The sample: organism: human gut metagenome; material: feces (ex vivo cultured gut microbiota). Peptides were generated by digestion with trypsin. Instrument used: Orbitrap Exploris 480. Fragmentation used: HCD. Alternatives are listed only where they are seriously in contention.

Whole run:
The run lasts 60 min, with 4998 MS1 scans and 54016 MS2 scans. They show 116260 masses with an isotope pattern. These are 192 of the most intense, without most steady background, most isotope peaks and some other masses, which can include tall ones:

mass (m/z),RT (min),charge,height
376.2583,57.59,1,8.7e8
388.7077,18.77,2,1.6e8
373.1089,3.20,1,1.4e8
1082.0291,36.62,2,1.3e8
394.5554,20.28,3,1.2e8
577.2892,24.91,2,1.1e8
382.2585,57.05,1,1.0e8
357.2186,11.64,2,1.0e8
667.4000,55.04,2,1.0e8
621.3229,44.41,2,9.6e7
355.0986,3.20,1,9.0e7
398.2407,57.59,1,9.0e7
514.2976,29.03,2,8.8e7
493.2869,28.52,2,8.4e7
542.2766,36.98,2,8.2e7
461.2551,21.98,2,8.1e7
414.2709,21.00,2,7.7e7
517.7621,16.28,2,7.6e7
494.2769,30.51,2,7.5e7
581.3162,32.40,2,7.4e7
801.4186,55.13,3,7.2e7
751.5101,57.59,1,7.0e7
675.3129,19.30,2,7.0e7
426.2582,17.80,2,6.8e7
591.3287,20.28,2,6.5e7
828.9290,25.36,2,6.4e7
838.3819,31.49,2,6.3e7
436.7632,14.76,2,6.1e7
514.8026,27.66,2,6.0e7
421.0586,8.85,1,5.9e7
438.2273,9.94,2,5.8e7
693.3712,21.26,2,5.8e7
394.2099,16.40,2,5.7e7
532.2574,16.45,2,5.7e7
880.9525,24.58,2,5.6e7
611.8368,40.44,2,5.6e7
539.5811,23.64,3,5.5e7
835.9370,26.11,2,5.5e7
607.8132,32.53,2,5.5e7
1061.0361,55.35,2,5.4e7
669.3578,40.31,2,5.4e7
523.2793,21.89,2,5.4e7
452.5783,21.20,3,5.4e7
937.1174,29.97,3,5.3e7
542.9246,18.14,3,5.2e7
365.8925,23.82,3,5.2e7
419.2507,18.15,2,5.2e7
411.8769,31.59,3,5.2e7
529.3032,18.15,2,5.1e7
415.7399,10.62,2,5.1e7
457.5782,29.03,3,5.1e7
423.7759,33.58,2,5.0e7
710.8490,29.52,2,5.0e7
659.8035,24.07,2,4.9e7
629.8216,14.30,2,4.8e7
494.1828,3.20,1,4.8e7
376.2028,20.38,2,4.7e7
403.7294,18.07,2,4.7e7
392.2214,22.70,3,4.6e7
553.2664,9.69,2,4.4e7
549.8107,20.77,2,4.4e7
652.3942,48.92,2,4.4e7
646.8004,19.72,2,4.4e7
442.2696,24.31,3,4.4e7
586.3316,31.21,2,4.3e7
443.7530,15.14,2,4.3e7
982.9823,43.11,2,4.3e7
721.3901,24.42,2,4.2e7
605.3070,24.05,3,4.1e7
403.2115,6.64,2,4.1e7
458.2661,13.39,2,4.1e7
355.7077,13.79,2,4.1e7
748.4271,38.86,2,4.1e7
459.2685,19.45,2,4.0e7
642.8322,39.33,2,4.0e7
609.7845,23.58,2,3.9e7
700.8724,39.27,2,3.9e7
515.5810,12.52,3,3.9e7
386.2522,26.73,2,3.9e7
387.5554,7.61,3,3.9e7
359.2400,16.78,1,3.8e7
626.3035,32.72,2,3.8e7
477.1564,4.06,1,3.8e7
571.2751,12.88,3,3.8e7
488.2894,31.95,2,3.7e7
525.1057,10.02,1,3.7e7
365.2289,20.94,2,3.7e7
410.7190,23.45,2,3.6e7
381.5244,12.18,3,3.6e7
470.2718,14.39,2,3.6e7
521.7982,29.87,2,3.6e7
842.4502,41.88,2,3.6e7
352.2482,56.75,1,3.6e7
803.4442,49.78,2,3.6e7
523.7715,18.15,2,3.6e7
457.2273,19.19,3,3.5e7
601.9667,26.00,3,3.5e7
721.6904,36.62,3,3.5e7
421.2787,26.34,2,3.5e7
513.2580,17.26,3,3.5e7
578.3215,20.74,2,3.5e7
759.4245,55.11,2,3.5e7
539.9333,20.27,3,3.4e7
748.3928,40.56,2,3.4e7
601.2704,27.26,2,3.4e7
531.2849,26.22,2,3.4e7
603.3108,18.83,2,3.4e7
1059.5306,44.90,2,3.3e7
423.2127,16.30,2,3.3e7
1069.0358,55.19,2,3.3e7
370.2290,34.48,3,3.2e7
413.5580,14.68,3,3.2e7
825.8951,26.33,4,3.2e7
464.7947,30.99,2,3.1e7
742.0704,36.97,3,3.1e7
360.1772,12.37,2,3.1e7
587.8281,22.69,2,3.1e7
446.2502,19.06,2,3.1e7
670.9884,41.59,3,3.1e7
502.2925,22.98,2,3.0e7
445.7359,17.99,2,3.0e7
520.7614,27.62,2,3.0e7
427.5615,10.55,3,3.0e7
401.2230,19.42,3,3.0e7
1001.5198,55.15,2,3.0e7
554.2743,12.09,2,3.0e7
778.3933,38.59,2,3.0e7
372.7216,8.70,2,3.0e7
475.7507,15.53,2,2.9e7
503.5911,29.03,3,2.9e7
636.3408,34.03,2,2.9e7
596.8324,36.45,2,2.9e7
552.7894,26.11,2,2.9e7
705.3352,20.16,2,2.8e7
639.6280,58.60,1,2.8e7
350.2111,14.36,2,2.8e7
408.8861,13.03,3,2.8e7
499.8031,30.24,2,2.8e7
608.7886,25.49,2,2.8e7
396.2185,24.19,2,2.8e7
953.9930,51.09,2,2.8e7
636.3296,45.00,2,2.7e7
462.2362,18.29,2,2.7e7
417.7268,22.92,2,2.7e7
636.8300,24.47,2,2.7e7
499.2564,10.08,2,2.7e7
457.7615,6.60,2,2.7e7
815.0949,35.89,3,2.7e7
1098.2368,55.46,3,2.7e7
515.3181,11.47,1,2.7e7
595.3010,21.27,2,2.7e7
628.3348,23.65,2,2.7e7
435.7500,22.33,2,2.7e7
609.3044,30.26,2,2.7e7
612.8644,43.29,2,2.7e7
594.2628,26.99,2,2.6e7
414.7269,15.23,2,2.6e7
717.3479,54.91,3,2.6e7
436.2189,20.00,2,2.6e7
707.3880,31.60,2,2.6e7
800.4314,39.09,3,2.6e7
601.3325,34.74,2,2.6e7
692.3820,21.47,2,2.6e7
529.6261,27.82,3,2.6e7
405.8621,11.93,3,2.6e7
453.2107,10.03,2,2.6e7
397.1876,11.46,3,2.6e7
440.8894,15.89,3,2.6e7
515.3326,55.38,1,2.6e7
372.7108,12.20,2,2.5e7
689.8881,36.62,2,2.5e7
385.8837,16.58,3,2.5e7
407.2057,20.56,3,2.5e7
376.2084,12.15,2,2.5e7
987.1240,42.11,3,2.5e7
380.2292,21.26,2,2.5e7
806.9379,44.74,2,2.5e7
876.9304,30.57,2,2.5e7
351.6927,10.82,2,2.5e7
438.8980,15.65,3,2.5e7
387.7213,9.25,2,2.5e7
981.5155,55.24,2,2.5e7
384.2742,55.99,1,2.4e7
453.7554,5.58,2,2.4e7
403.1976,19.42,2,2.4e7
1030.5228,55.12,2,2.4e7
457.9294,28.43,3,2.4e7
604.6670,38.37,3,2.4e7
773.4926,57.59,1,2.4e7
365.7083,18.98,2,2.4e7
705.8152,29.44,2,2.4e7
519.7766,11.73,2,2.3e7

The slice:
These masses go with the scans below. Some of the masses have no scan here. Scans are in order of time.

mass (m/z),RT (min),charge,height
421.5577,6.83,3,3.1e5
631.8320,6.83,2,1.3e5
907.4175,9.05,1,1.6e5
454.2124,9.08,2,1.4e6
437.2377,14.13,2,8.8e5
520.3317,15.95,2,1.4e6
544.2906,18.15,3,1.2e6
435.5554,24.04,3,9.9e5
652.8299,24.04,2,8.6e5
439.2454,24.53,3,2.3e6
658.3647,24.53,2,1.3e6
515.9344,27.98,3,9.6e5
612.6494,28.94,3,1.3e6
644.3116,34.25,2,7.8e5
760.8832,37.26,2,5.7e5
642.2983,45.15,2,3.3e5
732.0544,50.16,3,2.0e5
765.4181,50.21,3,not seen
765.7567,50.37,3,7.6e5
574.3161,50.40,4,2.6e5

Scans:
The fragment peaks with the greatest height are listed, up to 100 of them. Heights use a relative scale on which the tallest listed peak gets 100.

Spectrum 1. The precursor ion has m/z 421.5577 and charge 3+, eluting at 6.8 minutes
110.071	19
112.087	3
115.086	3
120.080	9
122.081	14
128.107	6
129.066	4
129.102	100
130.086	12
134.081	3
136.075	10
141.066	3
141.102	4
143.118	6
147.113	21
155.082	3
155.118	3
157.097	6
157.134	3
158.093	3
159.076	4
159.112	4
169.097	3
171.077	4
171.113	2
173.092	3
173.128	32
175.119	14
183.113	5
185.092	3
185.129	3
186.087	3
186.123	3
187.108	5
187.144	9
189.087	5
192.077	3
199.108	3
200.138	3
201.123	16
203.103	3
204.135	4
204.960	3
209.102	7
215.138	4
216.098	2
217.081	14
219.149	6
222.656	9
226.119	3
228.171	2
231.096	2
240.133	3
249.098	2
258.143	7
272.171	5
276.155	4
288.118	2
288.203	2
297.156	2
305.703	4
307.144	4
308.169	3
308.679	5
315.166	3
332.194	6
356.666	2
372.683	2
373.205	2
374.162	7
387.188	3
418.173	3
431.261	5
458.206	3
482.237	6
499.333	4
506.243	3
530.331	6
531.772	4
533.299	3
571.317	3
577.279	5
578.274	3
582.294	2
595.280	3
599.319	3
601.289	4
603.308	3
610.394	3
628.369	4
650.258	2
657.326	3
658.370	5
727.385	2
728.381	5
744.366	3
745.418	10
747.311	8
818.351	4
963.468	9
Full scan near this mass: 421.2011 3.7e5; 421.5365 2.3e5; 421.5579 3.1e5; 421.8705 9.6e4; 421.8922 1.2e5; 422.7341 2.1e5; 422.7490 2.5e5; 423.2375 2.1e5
Assignments: 129.102 y1-H2O, 173.128 a2, 147.113 y1, 201.123 b2, 130.086 y1-NH3, 963.468 y9, 258.143 y2-H2O, 482.237 y9^2+, 183.113 b2-H2O, 577.279 y5, 276.155 y2, 531.772 y10^2+, 506.243 y4, 203.103 y3^2+, 387.188 y3-H2O, 582.294 y11^2+
Proposed peptide: VTVGSNKATEEK, 0.99

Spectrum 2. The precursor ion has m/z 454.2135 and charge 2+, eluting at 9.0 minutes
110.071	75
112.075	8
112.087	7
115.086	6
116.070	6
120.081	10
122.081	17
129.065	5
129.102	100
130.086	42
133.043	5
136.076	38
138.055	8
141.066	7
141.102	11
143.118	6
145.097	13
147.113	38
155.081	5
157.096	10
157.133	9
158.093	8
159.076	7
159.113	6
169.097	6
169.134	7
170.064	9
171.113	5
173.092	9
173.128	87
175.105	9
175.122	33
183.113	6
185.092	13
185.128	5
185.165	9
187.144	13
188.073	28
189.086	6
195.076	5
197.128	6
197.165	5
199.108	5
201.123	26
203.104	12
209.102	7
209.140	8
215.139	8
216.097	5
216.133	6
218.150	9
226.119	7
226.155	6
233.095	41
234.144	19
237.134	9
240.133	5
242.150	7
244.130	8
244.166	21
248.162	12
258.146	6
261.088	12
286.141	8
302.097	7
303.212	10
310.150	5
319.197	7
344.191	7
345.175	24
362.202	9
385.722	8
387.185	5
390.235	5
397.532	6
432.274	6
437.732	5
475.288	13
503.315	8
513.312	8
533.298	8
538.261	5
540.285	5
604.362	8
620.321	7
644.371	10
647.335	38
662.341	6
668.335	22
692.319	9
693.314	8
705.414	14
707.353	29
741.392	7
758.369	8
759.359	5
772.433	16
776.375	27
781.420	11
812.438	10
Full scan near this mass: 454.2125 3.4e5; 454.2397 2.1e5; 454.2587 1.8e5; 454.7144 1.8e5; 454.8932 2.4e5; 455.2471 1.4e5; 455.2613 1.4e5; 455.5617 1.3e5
Assignments: 129.102 y1-H2O, 130.086 y1-NH3, 233.095 a2, 647.335 y6, 147.113 y1, 776.375 y7, 345.175 y3-NH3, 234.144 y2, 475.288 y4, 261.088 b2, 362.202 y3, 286.141 internal GDL, 758.369 y7-H2O, 344.191 y3-H2O, 302.097 internal EGD, 216.133 y2-H2O
Proposed peptide: MEGDLQSK, 0.99
Further peaks fit a co-eluting peptide: SLSTEATAK, 2+, precursor 454.24. Ions: 201.123 b2, 218.150 y2, 319.197 y3, 390.235 y4, 620.321 y6, 707.353 y7

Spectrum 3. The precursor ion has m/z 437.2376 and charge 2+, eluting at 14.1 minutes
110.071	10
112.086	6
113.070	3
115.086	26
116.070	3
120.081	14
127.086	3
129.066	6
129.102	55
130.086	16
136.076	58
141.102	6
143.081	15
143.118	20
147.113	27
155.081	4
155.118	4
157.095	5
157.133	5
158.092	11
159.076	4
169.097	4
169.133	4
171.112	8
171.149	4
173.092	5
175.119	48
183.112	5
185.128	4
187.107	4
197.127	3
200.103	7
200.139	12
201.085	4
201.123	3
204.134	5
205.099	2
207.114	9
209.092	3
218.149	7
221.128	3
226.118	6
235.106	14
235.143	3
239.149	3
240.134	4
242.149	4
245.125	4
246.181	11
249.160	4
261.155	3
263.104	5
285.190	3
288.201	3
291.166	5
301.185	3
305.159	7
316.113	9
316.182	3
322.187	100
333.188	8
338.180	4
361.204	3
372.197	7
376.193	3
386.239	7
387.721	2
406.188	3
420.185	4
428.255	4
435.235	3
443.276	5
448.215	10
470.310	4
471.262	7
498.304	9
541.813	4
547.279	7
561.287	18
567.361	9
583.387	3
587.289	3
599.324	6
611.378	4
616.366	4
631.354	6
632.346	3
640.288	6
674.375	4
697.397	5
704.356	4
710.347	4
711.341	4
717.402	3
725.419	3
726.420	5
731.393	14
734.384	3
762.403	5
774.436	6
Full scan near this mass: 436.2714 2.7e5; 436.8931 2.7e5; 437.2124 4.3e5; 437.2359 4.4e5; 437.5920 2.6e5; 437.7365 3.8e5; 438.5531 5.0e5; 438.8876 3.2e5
Assignments: 129.102 y1-H2O, 147.113 y1, 115.086 a2, 561.287 y5, 130.086 y1-NH3, 143.081 b2, 731.393 y7, 246.181 y2, 200.103 b3, 674.375 y6, 361.204 y3
Proposed peptide: AAGIAEDVK, 0.99

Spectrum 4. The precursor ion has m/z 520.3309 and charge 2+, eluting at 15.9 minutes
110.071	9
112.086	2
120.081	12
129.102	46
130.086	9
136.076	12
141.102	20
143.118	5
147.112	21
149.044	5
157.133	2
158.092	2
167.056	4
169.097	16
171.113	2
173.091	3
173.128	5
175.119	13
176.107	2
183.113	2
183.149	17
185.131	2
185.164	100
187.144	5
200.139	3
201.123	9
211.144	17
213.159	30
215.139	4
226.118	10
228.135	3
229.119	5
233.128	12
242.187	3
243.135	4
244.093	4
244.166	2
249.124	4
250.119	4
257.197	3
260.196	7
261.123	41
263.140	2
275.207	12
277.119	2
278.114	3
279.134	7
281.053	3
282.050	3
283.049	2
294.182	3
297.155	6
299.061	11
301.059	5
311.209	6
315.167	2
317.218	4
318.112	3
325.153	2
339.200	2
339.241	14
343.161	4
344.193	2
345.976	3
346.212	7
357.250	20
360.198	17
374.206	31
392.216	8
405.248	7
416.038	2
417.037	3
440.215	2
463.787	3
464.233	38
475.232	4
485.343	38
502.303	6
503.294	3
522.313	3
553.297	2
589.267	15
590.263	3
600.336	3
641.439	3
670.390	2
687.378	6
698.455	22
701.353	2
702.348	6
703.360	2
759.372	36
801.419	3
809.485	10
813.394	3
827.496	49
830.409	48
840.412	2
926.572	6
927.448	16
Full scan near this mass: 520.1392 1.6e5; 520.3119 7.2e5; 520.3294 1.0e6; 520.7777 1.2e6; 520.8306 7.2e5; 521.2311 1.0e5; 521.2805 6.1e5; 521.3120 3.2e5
Assignments: 185.164 a2, 827.496 y8, 129.102 y1-H2O, 485.343 y4, 213.159 b2, 698.455 y7, 147.112 y1, 339.241 internal PIK, 275.207 y2, 809.485 y8-H2O, 130.086 y1-NH3, 405.248 y8-H2O^2+, 926.572 y9, 343.161 internal VEGG, 244.093 internal EGG, 463.787 y9^2+, 257.197 y2-H2O, 641.439 y6
Proposed peptide: LVEGGVPIKK, 0.99
Further peaks fit a co-eluting peptide: IPAGINDGQR, 2+, precursor 520.78. Ions: 175.119 y1, 211.144 b2, 339.200 b4, 360.198 y3, 589.267 y5, 702.348 y6, 759.372 y7, 830.409 y8

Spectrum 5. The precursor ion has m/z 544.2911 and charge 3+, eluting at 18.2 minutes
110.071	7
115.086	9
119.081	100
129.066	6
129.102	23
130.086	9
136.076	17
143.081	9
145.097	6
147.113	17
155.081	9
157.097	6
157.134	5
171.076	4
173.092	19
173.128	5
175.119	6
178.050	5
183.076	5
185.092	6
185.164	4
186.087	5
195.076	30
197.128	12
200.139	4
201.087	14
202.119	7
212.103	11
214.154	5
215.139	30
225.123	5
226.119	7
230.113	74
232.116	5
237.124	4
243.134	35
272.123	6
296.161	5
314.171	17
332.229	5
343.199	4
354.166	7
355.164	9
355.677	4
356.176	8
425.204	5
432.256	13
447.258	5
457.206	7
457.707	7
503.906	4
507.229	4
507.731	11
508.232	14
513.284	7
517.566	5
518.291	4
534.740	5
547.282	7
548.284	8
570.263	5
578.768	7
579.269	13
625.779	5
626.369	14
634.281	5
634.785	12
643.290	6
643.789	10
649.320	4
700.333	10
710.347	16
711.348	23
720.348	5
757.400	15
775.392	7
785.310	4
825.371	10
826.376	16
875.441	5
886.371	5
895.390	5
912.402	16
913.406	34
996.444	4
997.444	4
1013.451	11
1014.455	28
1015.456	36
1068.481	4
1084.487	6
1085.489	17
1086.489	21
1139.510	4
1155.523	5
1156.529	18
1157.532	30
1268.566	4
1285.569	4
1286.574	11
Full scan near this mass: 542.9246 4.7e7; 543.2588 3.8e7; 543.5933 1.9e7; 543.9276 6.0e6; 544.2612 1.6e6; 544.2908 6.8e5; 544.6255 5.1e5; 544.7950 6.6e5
Assignments: 129.102 y1-H2O, 147.113 y1, 757.400 b7, 626.369 b6, 130.086 y1-NH3, 548.284 b10-H2O^2+, 513.284 b5, 775.392 y7, 447.258 y4, 332.229 y3, 518.291 y5
Proposed peptide: VRADAIMVEQAN(deam)GKK, 0.90

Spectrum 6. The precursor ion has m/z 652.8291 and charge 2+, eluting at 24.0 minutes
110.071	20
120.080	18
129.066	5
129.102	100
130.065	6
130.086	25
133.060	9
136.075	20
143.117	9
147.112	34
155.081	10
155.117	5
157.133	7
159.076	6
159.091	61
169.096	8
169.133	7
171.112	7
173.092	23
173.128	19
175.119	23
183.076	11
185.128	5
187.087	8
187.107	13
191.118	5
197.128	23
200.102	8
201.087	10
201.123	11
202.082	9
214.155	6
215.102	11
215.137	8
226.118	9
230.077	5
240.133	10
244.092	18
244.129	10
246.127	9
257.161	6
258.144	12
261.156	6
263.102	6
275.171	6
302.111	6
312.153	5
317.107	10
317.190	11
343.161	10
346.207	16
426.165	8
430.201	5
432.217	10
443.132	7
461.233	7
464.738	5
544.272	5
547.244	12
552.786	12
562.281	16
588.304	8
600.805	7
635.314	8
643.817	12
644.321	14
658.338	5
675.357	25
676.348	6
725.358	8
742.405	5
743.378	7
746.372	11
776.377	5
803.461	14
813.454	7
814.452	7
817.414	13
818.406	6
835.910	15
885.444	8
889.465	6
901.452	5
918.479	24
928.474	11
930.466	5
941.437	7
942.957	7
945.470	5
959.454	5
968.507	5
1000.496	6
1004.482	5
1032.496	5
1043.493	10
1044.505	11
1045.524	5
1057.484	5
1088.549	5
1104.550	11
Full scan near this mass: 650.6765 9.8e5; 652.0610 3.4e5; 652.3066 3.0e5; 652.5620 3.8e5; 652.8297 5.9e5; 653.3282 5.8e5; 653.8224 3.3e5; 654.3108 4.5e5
Assignments: 129.102 y1-H2O, 159.091 imm(W), 147.112 y1, 675.357 y6, 130.086 y1-NH3, 918.479 y8, 173.092 a2, 346.207 y3, 562.281 y5, 803.461 y7, 644.321 prec-H2O^2+ isotope, 643.817 prec-H2O^2+, 258.144 y2-NH3, 552.786 y9^2+, 183.076 b2-H2O, 201.087 b2, 725.358 b6-H2O, 588.304 y10^2+, 743.378 b6, 461.233 y4, 941.437 b8-H2O, 257.161 y2-H2O, 275.171 y2, 901.452 y8-NH3, 658.338 y6-NH3, 544.272 y5-H2O, 959.454 b8
Proposed peptide: EAWDKLTDAQK, 0.99
Further peaks fit a co-eluting peptide: VDQLSNDVNAM(ox)RSDVQAAKDDAAR, 4+, precursor 652.06. Ions: 175.119 y1, 215.102 b2, 317.190 y3, 343.161 b3, 432.217 y4, 547.244 y5, 746.372 y7, 817.414 y8, 945.470 y9

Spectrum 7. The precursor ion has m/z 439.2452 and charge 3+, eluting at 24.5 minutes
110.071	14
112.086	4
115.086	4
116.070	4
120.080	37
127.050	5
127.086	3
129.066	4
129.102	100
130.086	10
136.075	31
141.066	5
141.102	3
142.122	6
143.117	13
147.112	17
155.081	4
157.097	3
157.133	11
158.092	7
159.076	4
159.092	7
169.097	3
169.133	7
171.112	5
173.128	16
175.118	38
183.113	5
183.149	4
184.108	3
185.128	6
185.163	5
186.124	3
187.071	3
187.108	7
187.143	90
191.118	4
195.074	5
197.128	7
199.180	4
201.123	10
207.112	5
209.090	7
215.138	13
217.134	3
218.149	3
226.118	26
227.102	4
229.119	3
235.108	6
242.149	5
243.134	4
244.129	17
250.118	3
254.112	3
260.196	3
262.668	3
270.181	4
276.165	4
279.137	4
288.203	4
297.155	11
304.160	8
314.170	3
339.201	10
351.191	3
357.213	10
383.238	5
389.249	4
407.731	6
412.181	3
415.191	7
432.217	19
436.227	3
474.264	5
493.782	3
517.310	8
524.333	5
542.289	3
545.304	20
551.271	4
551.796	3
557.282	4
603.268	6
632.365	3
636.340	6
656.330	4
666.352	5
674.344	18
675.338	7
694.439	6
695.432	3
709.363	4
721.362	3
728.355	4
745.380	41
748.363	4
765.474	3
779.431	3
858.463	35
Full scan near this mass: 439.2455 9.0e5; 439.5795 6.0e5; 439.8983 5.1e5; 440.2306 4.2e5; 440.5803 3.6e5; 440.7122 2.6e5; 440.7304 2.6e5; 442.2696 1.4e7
Assignments: 187.143 a2, 745.380 y6, 175.118 y1, 858.463 y7, 545.304 y4, 432.217 y3, 674.344 y5, 215.138 b2, 357.213 internal IDK, 304.160 y2, 415.191 y3-NH3, 197.128 b2-H2O, 158.092 y1-NH3, 112.086 imm(R-NH3), 728.355 y6-NH3, 656.330 y5-H2O, 542.289 y9-H2O^2+, 314.170 internal LAE, 493.782 y8^2+
Proposed peptide: TIDKLAELQER, 0.99

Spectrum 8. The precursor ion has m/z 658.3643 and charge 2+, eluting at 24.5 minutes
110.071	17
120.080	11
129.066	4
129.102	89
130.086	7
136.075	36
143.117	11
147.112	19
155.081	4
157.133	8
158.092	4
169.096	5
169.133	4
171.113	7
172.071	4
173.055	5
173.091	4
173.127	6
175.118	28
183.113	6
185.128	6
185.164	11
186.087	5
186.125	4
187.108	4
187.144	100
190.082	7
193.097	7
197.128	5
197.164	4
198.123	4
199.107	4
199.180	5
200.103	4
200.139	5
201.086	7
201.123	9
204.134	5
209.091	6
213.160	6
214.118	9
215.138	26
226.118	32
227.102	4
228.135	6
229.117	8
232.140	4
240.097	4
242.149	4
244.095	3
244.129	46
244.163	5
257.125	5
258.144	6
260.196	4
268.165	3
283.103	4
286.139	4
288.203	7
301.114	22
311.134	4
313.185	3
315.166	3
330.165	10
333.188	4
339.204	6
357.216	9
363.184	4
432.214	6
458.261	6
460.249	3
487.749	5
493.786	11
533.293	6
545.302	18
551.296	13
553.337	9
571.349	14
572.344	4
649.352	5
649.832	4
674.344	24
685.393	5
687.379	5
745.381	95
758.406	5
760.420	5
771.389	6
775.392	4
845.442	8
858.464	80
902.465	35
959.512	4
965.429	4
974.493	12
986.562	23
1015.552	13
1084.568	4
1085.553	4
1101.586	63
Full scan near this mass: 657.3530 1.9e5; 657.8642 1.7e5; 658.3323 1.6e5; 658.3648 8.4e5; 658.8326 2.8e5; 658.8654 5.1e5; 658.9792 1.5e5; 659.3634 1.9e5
Same neutral mass as scan 7, at another charge and at about the same time. Shared peaks include scan 7's b2, y1, y4, y5, y6, y7 and y8^2+.
Assignments: 187.144 a2, 745.381 y6, 858.464 y7, 1101.586 y9, 244.129 internal DK, 175.118 y1, 215.138 b2, 674.344 y5, 986.562 y8, 545.302 y4, 551.296 y9^2+, 493.786 y8^2+, 330.165 b3, 201.123 internal ID-CO, 553.337 b5-H2O, 157.133 internal LA-CO, 229.117 internal ID, 201.086 internal AE, 185.128 internal LA, 458.261 b4, 649.352 prec-H2O^2+, 197.128 b2-H2O, 1084.568 y9-NH3, 242.149 internal LQ, 158.092 y1-NH3, 173.091 internal AE-CO
Proposed peptide: TIDKLAELQER, 0.99

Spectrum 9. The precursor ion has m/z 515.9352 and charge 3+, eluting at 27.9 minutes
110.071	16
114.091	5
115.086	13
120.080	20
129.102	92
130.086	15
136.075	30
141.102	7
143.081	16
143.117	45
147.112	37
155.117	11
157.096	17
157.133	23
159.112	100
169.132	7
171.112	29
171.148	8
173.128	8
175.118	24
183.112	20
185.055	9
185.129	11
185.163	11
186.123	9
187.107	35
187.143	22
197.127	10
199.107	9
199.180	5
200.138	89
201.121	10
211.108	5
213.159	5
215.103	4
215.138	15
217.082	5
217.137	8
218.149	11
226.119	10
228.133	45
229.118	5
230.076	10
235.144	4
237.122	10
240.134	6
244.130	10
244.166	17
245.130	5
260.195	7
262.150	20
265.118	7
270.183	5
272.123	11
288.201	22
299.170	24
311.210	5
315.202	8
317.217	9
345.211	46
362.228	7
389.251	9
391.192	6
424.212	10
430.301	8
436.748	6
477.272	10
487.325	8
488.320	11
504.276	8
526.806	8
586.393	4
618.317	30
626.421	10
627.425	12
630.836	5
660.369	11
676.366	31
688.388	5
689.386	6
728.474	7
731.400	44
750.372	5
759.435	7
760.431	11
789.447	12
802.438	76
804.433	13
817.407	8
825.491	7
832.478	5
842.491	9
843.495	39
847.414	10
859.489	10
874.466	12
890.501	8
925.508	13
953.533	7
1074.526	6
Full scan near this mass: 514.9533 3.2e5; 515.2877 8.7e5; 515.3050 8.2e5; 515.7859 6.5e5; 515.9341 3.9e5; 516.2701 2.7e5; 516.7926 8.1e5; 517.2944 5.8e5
Assignments: no ion series assigned
Proposed peptide: no peptide assigned

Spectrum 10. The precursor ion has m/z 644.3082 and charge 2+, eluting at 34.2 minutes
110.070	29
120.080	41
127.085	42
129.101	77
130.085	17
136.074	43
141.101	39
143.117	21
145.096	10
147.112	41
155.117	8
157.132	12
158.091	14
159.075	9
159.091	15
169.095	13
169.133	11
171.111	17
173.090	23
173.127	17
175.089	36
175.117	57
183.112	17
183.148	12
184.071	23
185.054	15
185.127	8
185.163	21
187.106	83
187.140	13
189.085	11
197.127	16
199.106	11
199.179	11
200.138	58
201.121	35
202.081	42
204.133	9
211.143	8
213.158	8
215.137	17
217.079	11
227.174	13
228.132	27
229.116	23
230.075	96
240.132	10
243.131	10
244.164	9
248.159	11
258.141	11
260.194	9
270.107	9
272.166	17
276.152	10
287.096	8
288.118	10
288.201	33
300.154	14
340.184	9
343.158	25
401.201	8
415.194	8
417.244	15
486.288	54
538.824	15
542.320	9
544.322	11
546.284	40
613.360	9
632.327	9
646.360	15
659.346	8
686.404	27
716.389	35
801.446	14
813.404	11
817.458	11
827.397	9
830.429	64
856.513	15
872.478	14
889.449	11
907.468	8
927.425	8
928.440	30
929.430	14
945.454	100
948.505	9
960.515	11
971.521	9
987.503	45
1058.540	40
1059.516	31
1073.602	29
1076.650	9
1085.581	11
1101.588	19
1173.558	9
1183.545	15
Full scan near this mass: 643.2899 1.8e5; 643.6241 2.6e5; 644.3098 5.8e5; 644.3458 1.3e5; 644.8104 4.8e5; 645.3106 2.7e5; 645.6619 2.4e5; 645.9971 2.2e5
Assignments: 945.454 y8, 230.075 b2, 830.429 y7, 175.117 y1, 202.081 a2, 1058.540 y9, 546.284 y4, 716.389 y6, 288.201 y2, 928.440 y8-NH3, 343.158 b3, 417.244 y3, 300.154 internal AVE, 158.091 y1-NH3, 813.404 y7-NH3, 1173.558 y10
Proposed peptide: NDLDNAVEELR, 0.90

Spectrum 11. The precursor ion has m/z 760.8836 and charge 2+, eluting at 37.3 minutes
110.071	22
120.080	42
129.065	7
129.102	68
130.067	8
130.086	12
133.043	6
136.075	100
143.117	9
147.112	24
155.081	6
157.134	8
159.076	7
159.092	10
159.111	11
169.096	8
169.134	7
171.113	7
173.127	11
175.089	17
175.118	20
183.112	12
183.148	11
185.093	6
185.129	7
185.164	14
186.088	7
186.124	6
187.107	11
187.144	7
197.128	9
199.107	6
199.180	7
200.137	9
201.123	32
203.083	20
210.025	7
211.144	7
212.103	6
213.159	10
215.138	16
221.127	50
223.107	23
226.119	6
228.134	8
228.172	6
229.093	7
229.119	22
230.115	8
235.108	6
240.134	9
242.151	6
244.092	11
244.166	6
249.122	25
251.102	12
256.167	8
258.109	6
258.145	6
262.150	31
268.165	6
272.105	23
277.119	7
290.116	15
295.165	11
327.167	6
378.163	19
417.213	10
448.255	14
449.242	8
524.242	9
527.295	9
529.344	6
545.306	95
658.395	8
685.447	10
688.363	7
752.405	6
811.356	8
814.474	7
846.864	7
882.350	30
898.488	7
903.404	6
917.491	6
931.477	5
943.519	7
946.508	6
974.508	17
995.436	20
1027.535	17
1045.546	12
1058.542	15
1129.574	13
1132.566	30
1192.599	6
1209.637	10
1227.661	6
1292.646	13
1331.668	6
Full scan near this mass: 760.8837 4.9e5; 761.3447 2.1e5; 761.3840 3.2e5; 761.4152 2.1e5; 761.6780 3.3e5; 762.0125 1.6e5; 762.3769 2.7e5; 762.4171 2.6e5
Assignments: 545.306 y5, 129.102 y1-H2O, 120.080 imm(F), 1132.566 y11, 147.112 y1, 272.105 b3-H2O, 203.083 b2, 175.089 a2, 974.508 y9, 290.116 b3, 448.255 y4, 130.086 y1-NH3, 1045.546 y10, 240.134 internal ASV-H2O, 658.395 y6, 917.491 y8, 258.145 internal ASV
Proposed peptide: MASVSAGMQLPPGFK, 0.99

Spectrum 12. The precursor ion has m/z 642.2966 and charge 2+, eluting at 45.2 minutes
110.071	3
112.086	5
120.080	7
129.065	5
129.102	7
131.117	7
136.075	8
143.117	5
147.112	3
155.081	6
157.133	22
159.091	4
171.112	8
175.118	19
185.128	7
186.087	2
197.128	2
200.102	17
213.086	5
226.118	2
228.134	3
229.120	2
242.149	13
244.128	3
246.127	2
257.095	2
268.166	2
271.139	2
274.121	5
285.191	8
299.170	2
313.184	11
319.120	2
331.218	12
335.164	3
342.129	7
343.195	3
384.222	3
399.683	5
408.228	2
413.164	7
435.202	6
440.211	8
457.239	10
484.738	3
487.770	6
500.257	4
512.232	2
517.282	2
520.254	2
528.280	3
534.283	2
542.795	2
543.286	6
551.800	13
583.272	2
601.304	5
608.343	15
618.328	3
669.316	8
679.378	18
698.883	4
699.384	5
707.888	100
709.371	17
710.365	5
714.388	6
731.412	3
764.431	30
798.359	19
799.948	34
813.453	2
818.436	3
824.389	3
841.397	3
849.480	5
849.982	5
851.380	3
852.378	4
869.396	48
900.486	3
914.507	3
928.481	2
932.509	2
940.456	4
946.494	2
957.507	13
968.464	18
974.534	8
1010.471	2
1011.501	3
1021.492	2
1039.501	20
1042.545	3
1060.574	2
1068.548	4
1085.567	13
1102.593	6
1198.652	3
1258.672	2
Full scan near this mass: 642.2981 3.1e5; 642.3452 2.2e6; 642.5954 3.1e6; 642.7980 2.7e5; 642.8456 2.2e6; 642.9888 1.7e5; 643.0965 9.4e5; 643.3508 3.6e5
Assignments: 709.371 y7, 129.102 y1-H2O, 120.080 imm(F), 274.121 b2, 159.091 imm(W), 824.389 y8, 147.112 y1, 246.127 a2, 408.228 y4, 1010.471 y9
Proposed peptide: IC(cam)WDPGFGFGK, 0.90
Further peaks fit a co-eluting peptide: KDVNPDEAVAIGAAIQGSVLTGERR, 4+, precursor 642.35. Ions: 175.118 y1, 244.128 b2, 331.218 y2, 343.195 b3, 457.239 b4, 517.282 y4, 618.328 y5, 669.316 b6, 731.412 y6, 798.359 b7, 869.396 b8, 968.464 b9, 974.534 y9, 1039.501 b10, 1102.593 y10

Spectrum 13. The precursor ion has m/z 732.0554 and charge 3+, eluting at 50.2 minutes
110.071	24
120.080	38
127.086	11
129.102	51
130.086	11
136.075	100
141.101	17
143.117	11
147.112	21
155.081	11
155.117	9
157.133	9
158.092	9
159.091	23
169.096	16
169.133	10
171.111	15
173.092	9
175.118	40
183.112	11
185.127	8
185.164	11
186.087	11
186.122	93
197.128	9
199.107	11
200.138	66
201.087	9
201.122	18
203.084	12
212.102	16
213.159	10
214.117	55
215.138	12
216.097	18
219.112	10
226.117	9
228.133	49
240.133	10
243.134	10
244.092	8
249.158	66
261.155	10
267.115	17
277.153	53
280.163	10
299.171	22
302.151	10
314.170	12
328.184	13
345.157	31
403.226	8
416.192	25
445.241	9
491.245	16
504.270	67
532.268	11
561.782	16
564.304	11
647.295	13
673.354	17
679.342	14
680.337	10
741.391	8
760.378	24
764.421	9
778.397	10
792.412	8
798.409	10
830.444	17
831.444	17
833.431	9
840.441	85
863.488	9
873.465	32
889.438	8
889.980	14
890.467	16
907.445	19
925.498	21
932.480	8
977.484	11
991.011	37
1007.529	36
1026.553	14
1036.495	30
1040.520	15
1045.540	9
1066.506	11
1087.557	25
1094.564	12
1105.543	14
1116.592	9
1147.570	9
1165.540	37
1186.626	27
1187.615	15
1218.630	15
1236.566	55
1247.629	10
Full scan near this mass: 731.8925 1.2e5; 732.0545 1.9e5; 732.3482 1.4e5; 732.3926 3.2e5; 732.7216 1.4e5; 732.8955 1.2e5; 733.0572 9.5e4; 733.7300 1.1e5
Assignments: 186.122 a2, 840.441 y15^2+, 504.270 y9^2+, 214.117 b2, 175.118 y1, 120.080 imm(F), 991.011 y18^2+, 1007.529 y9, 345.157 b3, 416.192 b4, 925.498 y17^2+, 831.444 y15-H2O^2+, 673.354 internal PTVFLN(deam), 561.782 y10^2+, 1187.615 b11, 889.980 y16^2+, 302.151 internal VMA, 445.241 internal PTVF, 158.092 y1-NH3, 741.391 y13^2+
Proposed peptide: NVMAVPTVFLN(deam)GQSFLSGRR, 0.90

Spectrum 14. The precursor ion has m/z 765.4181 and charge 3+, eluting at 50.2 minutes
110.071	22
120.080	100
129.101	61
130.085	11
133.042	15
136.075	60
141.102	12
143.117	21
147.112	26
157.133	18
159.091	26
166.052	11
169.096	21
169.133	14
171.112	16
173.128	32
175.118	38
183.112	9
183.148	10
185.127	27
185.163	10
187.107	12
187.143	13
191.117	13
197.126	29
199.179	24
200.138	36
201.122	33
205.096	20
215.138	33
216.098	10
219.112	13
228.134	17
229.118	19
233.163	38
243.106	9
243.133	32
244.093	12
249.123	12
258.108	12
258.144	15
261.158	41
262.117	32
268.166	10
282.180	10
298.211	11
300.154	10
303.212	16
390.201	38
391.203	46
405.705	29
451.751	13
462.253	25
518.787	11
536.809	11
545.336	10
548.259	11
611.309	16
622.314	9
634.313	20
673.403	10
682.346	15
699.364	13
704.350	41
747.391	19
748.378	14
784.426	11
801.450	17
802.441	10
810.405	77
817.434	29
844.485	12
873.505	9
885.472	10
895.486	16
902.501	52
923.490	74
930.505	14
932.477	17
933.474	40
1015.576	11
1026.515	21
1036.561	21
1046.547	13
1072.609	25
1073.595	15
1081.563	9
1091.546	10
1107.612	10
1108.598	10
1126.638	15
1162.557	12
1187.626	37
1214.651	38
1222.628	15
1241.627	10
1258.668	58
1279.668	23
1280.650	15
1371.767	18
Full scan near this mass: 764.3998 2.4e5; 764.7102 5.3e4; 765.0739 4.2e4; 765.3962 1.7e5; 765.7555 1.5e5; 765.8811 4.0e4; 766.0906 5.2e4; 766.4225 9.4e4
Assignments: 810.405 b7, 923.490 b8, 1258.668 y11, 902.501 y7, 175.118 y1, 1187.626 y10, 405.705 b7^2+, 1072.609 y9, 462.253 b8^2+, 1279.668 b12, 1036.561 b9, 747.391 b14^2+, 1371.767 y12, 801.450 y6, 303.212 y2, 611.309 b5, 1222.628 b11, 682.346 b6, 451.751 y7^2+, 244.093 internal ADG, 518.787 b9^2+, 298.211 internal LIA, 1015.576 y8, 536.809 y9^2+, 784.426 y6-NH3, 885.472 y7-NH3, 673.403 y5, 1241.627 y11-NH3, 300.154 internal LDA, 1107.612 b10, 545.336 y4
Proposed peptide: RPELDAQLIADGITQQLEKR, 0.99

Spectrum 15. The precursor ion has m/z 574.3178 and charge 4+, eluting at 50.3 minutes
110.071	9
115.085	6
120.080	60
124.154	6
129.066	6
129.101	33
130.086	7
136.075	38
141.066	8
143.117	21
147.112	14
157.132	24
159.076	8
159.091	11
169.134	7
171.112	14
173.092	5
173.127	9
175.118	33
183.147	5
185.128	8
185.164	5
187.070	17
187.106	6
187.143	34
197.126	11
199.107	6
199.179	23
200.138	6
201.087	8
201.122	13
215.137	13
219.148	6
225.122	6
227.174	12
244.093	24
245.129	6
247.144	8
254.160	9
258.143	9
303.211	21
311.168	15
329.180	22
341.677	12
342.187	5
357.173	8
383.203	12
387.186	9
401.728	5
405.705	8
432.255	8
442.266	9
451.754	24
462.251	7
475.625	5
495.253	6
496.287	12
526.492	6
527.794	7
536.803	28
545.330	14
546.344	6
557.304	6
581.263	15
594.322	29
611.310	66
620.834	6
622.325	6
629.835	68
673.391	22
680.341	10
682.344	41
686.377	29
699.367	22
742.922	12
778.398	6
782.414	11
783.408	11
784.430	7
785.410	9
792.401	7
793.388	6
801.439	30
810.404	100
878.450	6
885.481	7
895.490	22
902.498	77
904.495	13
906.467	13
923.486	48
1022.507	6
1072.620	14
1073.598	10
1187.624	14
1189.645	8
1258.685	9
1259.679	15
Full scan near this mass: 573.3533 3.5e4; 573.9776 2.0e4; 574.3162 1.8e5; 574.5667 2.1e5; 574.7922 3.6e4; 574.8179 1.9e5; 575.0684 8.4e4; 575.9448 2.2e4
The same neutral mass as scan 14, at another charge and at about the same time. Shared peaks include that scan's y5, y6, y7, y7^2+, y9, y9^2+, y10 and y11.
Assignments: 810.404 b7, 902.498 y7, 629.835 y11^2+, 611.310 b5, 923.486 b8, 682.344 b6, 187.143 internal IT-CO, 175.118 y1, 801.439 y6, 686.377 y12^2+, 594.322 y10^2+, 536.803 y9^2+, 157.132 internal IA-CO, 244.093 internal ADG, 451.754 y7^2+, 199.179 internal LI-CO, 673.391 y5, 895.490 a8, 143.117 internal GI-CO, 303.211 y2, 187.070 internal DA, 1072.620 y9, 171.112 internal GI, 545.330 y4, 1187.624 y10, 906.467 b8-NH3, 215.137 internal IT, 496.287 b4, 227.174 internal LI, 742.922 y13^2+, 383.203 b3, 341.677 b6^2+, 782.414 a7, 197.126 internal IT-H2O, 258.143 internal EK, 1258.685 y11, 254.160 b2, 387.186 internal DGIT, 405.705 b7^2+, 159.076 internal DA-CO, 185.128 internal IA, 432.255 y3, 357.173 internal IADG, 885.481 y7-NH3, 784.430 y6-NH3, 462.251 b8^2+, 527.794 y9-H2O^2+, 792.401 b7-H2O, 620.834 y11-H2O^2+, 793.388 b7-NH3
Proposed peptide: RPELDAQLIADGITQQLEKR, 0.99

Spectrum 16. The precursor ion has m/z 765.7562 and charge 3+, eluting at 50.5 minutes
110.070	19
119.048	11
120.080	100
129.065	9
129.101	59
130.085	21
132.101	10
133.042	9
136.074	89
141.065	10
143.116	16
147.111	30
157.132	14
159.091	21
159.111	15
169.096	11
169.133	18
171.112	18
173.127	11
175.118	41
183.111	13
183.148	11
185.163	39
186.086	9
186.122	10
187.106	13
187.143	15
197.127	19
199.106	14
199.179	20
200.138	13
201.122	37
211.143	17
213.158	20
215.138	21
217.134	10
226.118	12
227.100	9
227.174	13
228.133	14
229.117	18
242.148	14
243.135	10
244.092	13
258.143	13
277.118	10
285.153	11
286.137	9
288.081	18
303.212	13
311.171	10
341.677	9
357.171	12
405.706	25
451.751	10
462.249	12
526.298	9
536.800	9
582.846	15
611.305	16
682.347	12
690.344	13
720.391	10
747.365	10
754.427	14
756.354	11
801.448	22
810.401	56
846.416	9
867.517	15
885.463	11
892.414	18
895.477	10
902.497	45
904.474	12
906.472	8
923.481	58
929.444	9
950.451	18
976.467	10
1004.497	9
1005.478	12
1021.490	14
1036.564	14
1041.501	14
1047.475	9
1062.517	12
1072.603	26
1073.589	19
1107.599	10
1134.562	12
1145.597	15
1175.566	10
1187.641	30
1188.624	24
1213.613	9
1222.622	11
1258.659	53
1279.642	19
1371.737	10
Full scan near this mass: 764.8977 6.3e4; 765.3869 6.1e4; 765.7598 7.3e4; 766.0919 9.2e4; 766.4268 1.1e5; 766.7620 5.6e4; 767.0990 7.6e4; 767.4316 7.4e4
Assignments: 923.481 b8, 810.401 b7, 1258.659 y11, 902.497 y7, 175.118 y1, 1187.641 y10, 1072.603 y9, 405.706 b7^2+, 801.448 y6, 1279.642 b12, 611.305 b5, 1036.564 b9, 303.212 y2, 244.092 internal ADG, 682.347 b6, 357.171 internal IADG, 462.249 b8^2+, 885.463 y7-NH3, 1222.622 b11, 451.751 y7^2+, 1371.737 y12, 1107.599 b10, 341.677 b6^2+, 536.800 y9^2+, 286.137 internal DGI, 906.472 b8-NH3
Proposed peptide: RPELDAQLIADGITQQLEKR at M+1, 0.99

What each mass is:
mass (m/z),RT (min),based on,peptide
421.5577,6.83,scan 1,VTVGSNKATEEK
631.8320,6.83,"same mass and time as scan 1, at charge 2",VTVGSNKATEEK
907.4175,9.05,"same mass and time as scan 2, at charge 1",MEGDLQSK
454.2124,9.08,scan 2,MEGDLQSK
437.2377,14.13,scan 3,AAGIAEDVK
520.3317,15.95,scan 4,LVEGGVPIKK
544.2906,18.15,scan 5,VRADAIMVEQAN(deam)GKK
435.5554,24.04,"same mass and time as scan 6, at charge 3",EAWDKLTDAQK
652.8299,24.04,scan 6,EAWDKLTDAQK
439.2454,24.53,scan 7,TIDKLAELQER
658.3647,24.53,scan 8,TIDKLAELQER
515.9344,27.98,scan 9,unknown
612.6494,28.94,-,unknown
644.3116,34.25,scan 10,NDLDNAVEELR
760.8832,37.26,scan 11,MASVSAGMQLPPGFK
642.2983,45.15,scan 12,IC(cam)WDPGFGFGK
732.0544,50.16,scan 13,NVMAVPTVFLN(deam)GQSFLSGRR
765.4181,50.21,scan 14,RPELDAQLIADGITQQLEKR
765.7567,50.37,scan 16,RPELDAQLIADGITQQLEKR at M+1
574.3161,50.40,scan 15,RPELDAQLIADGITQQLEKR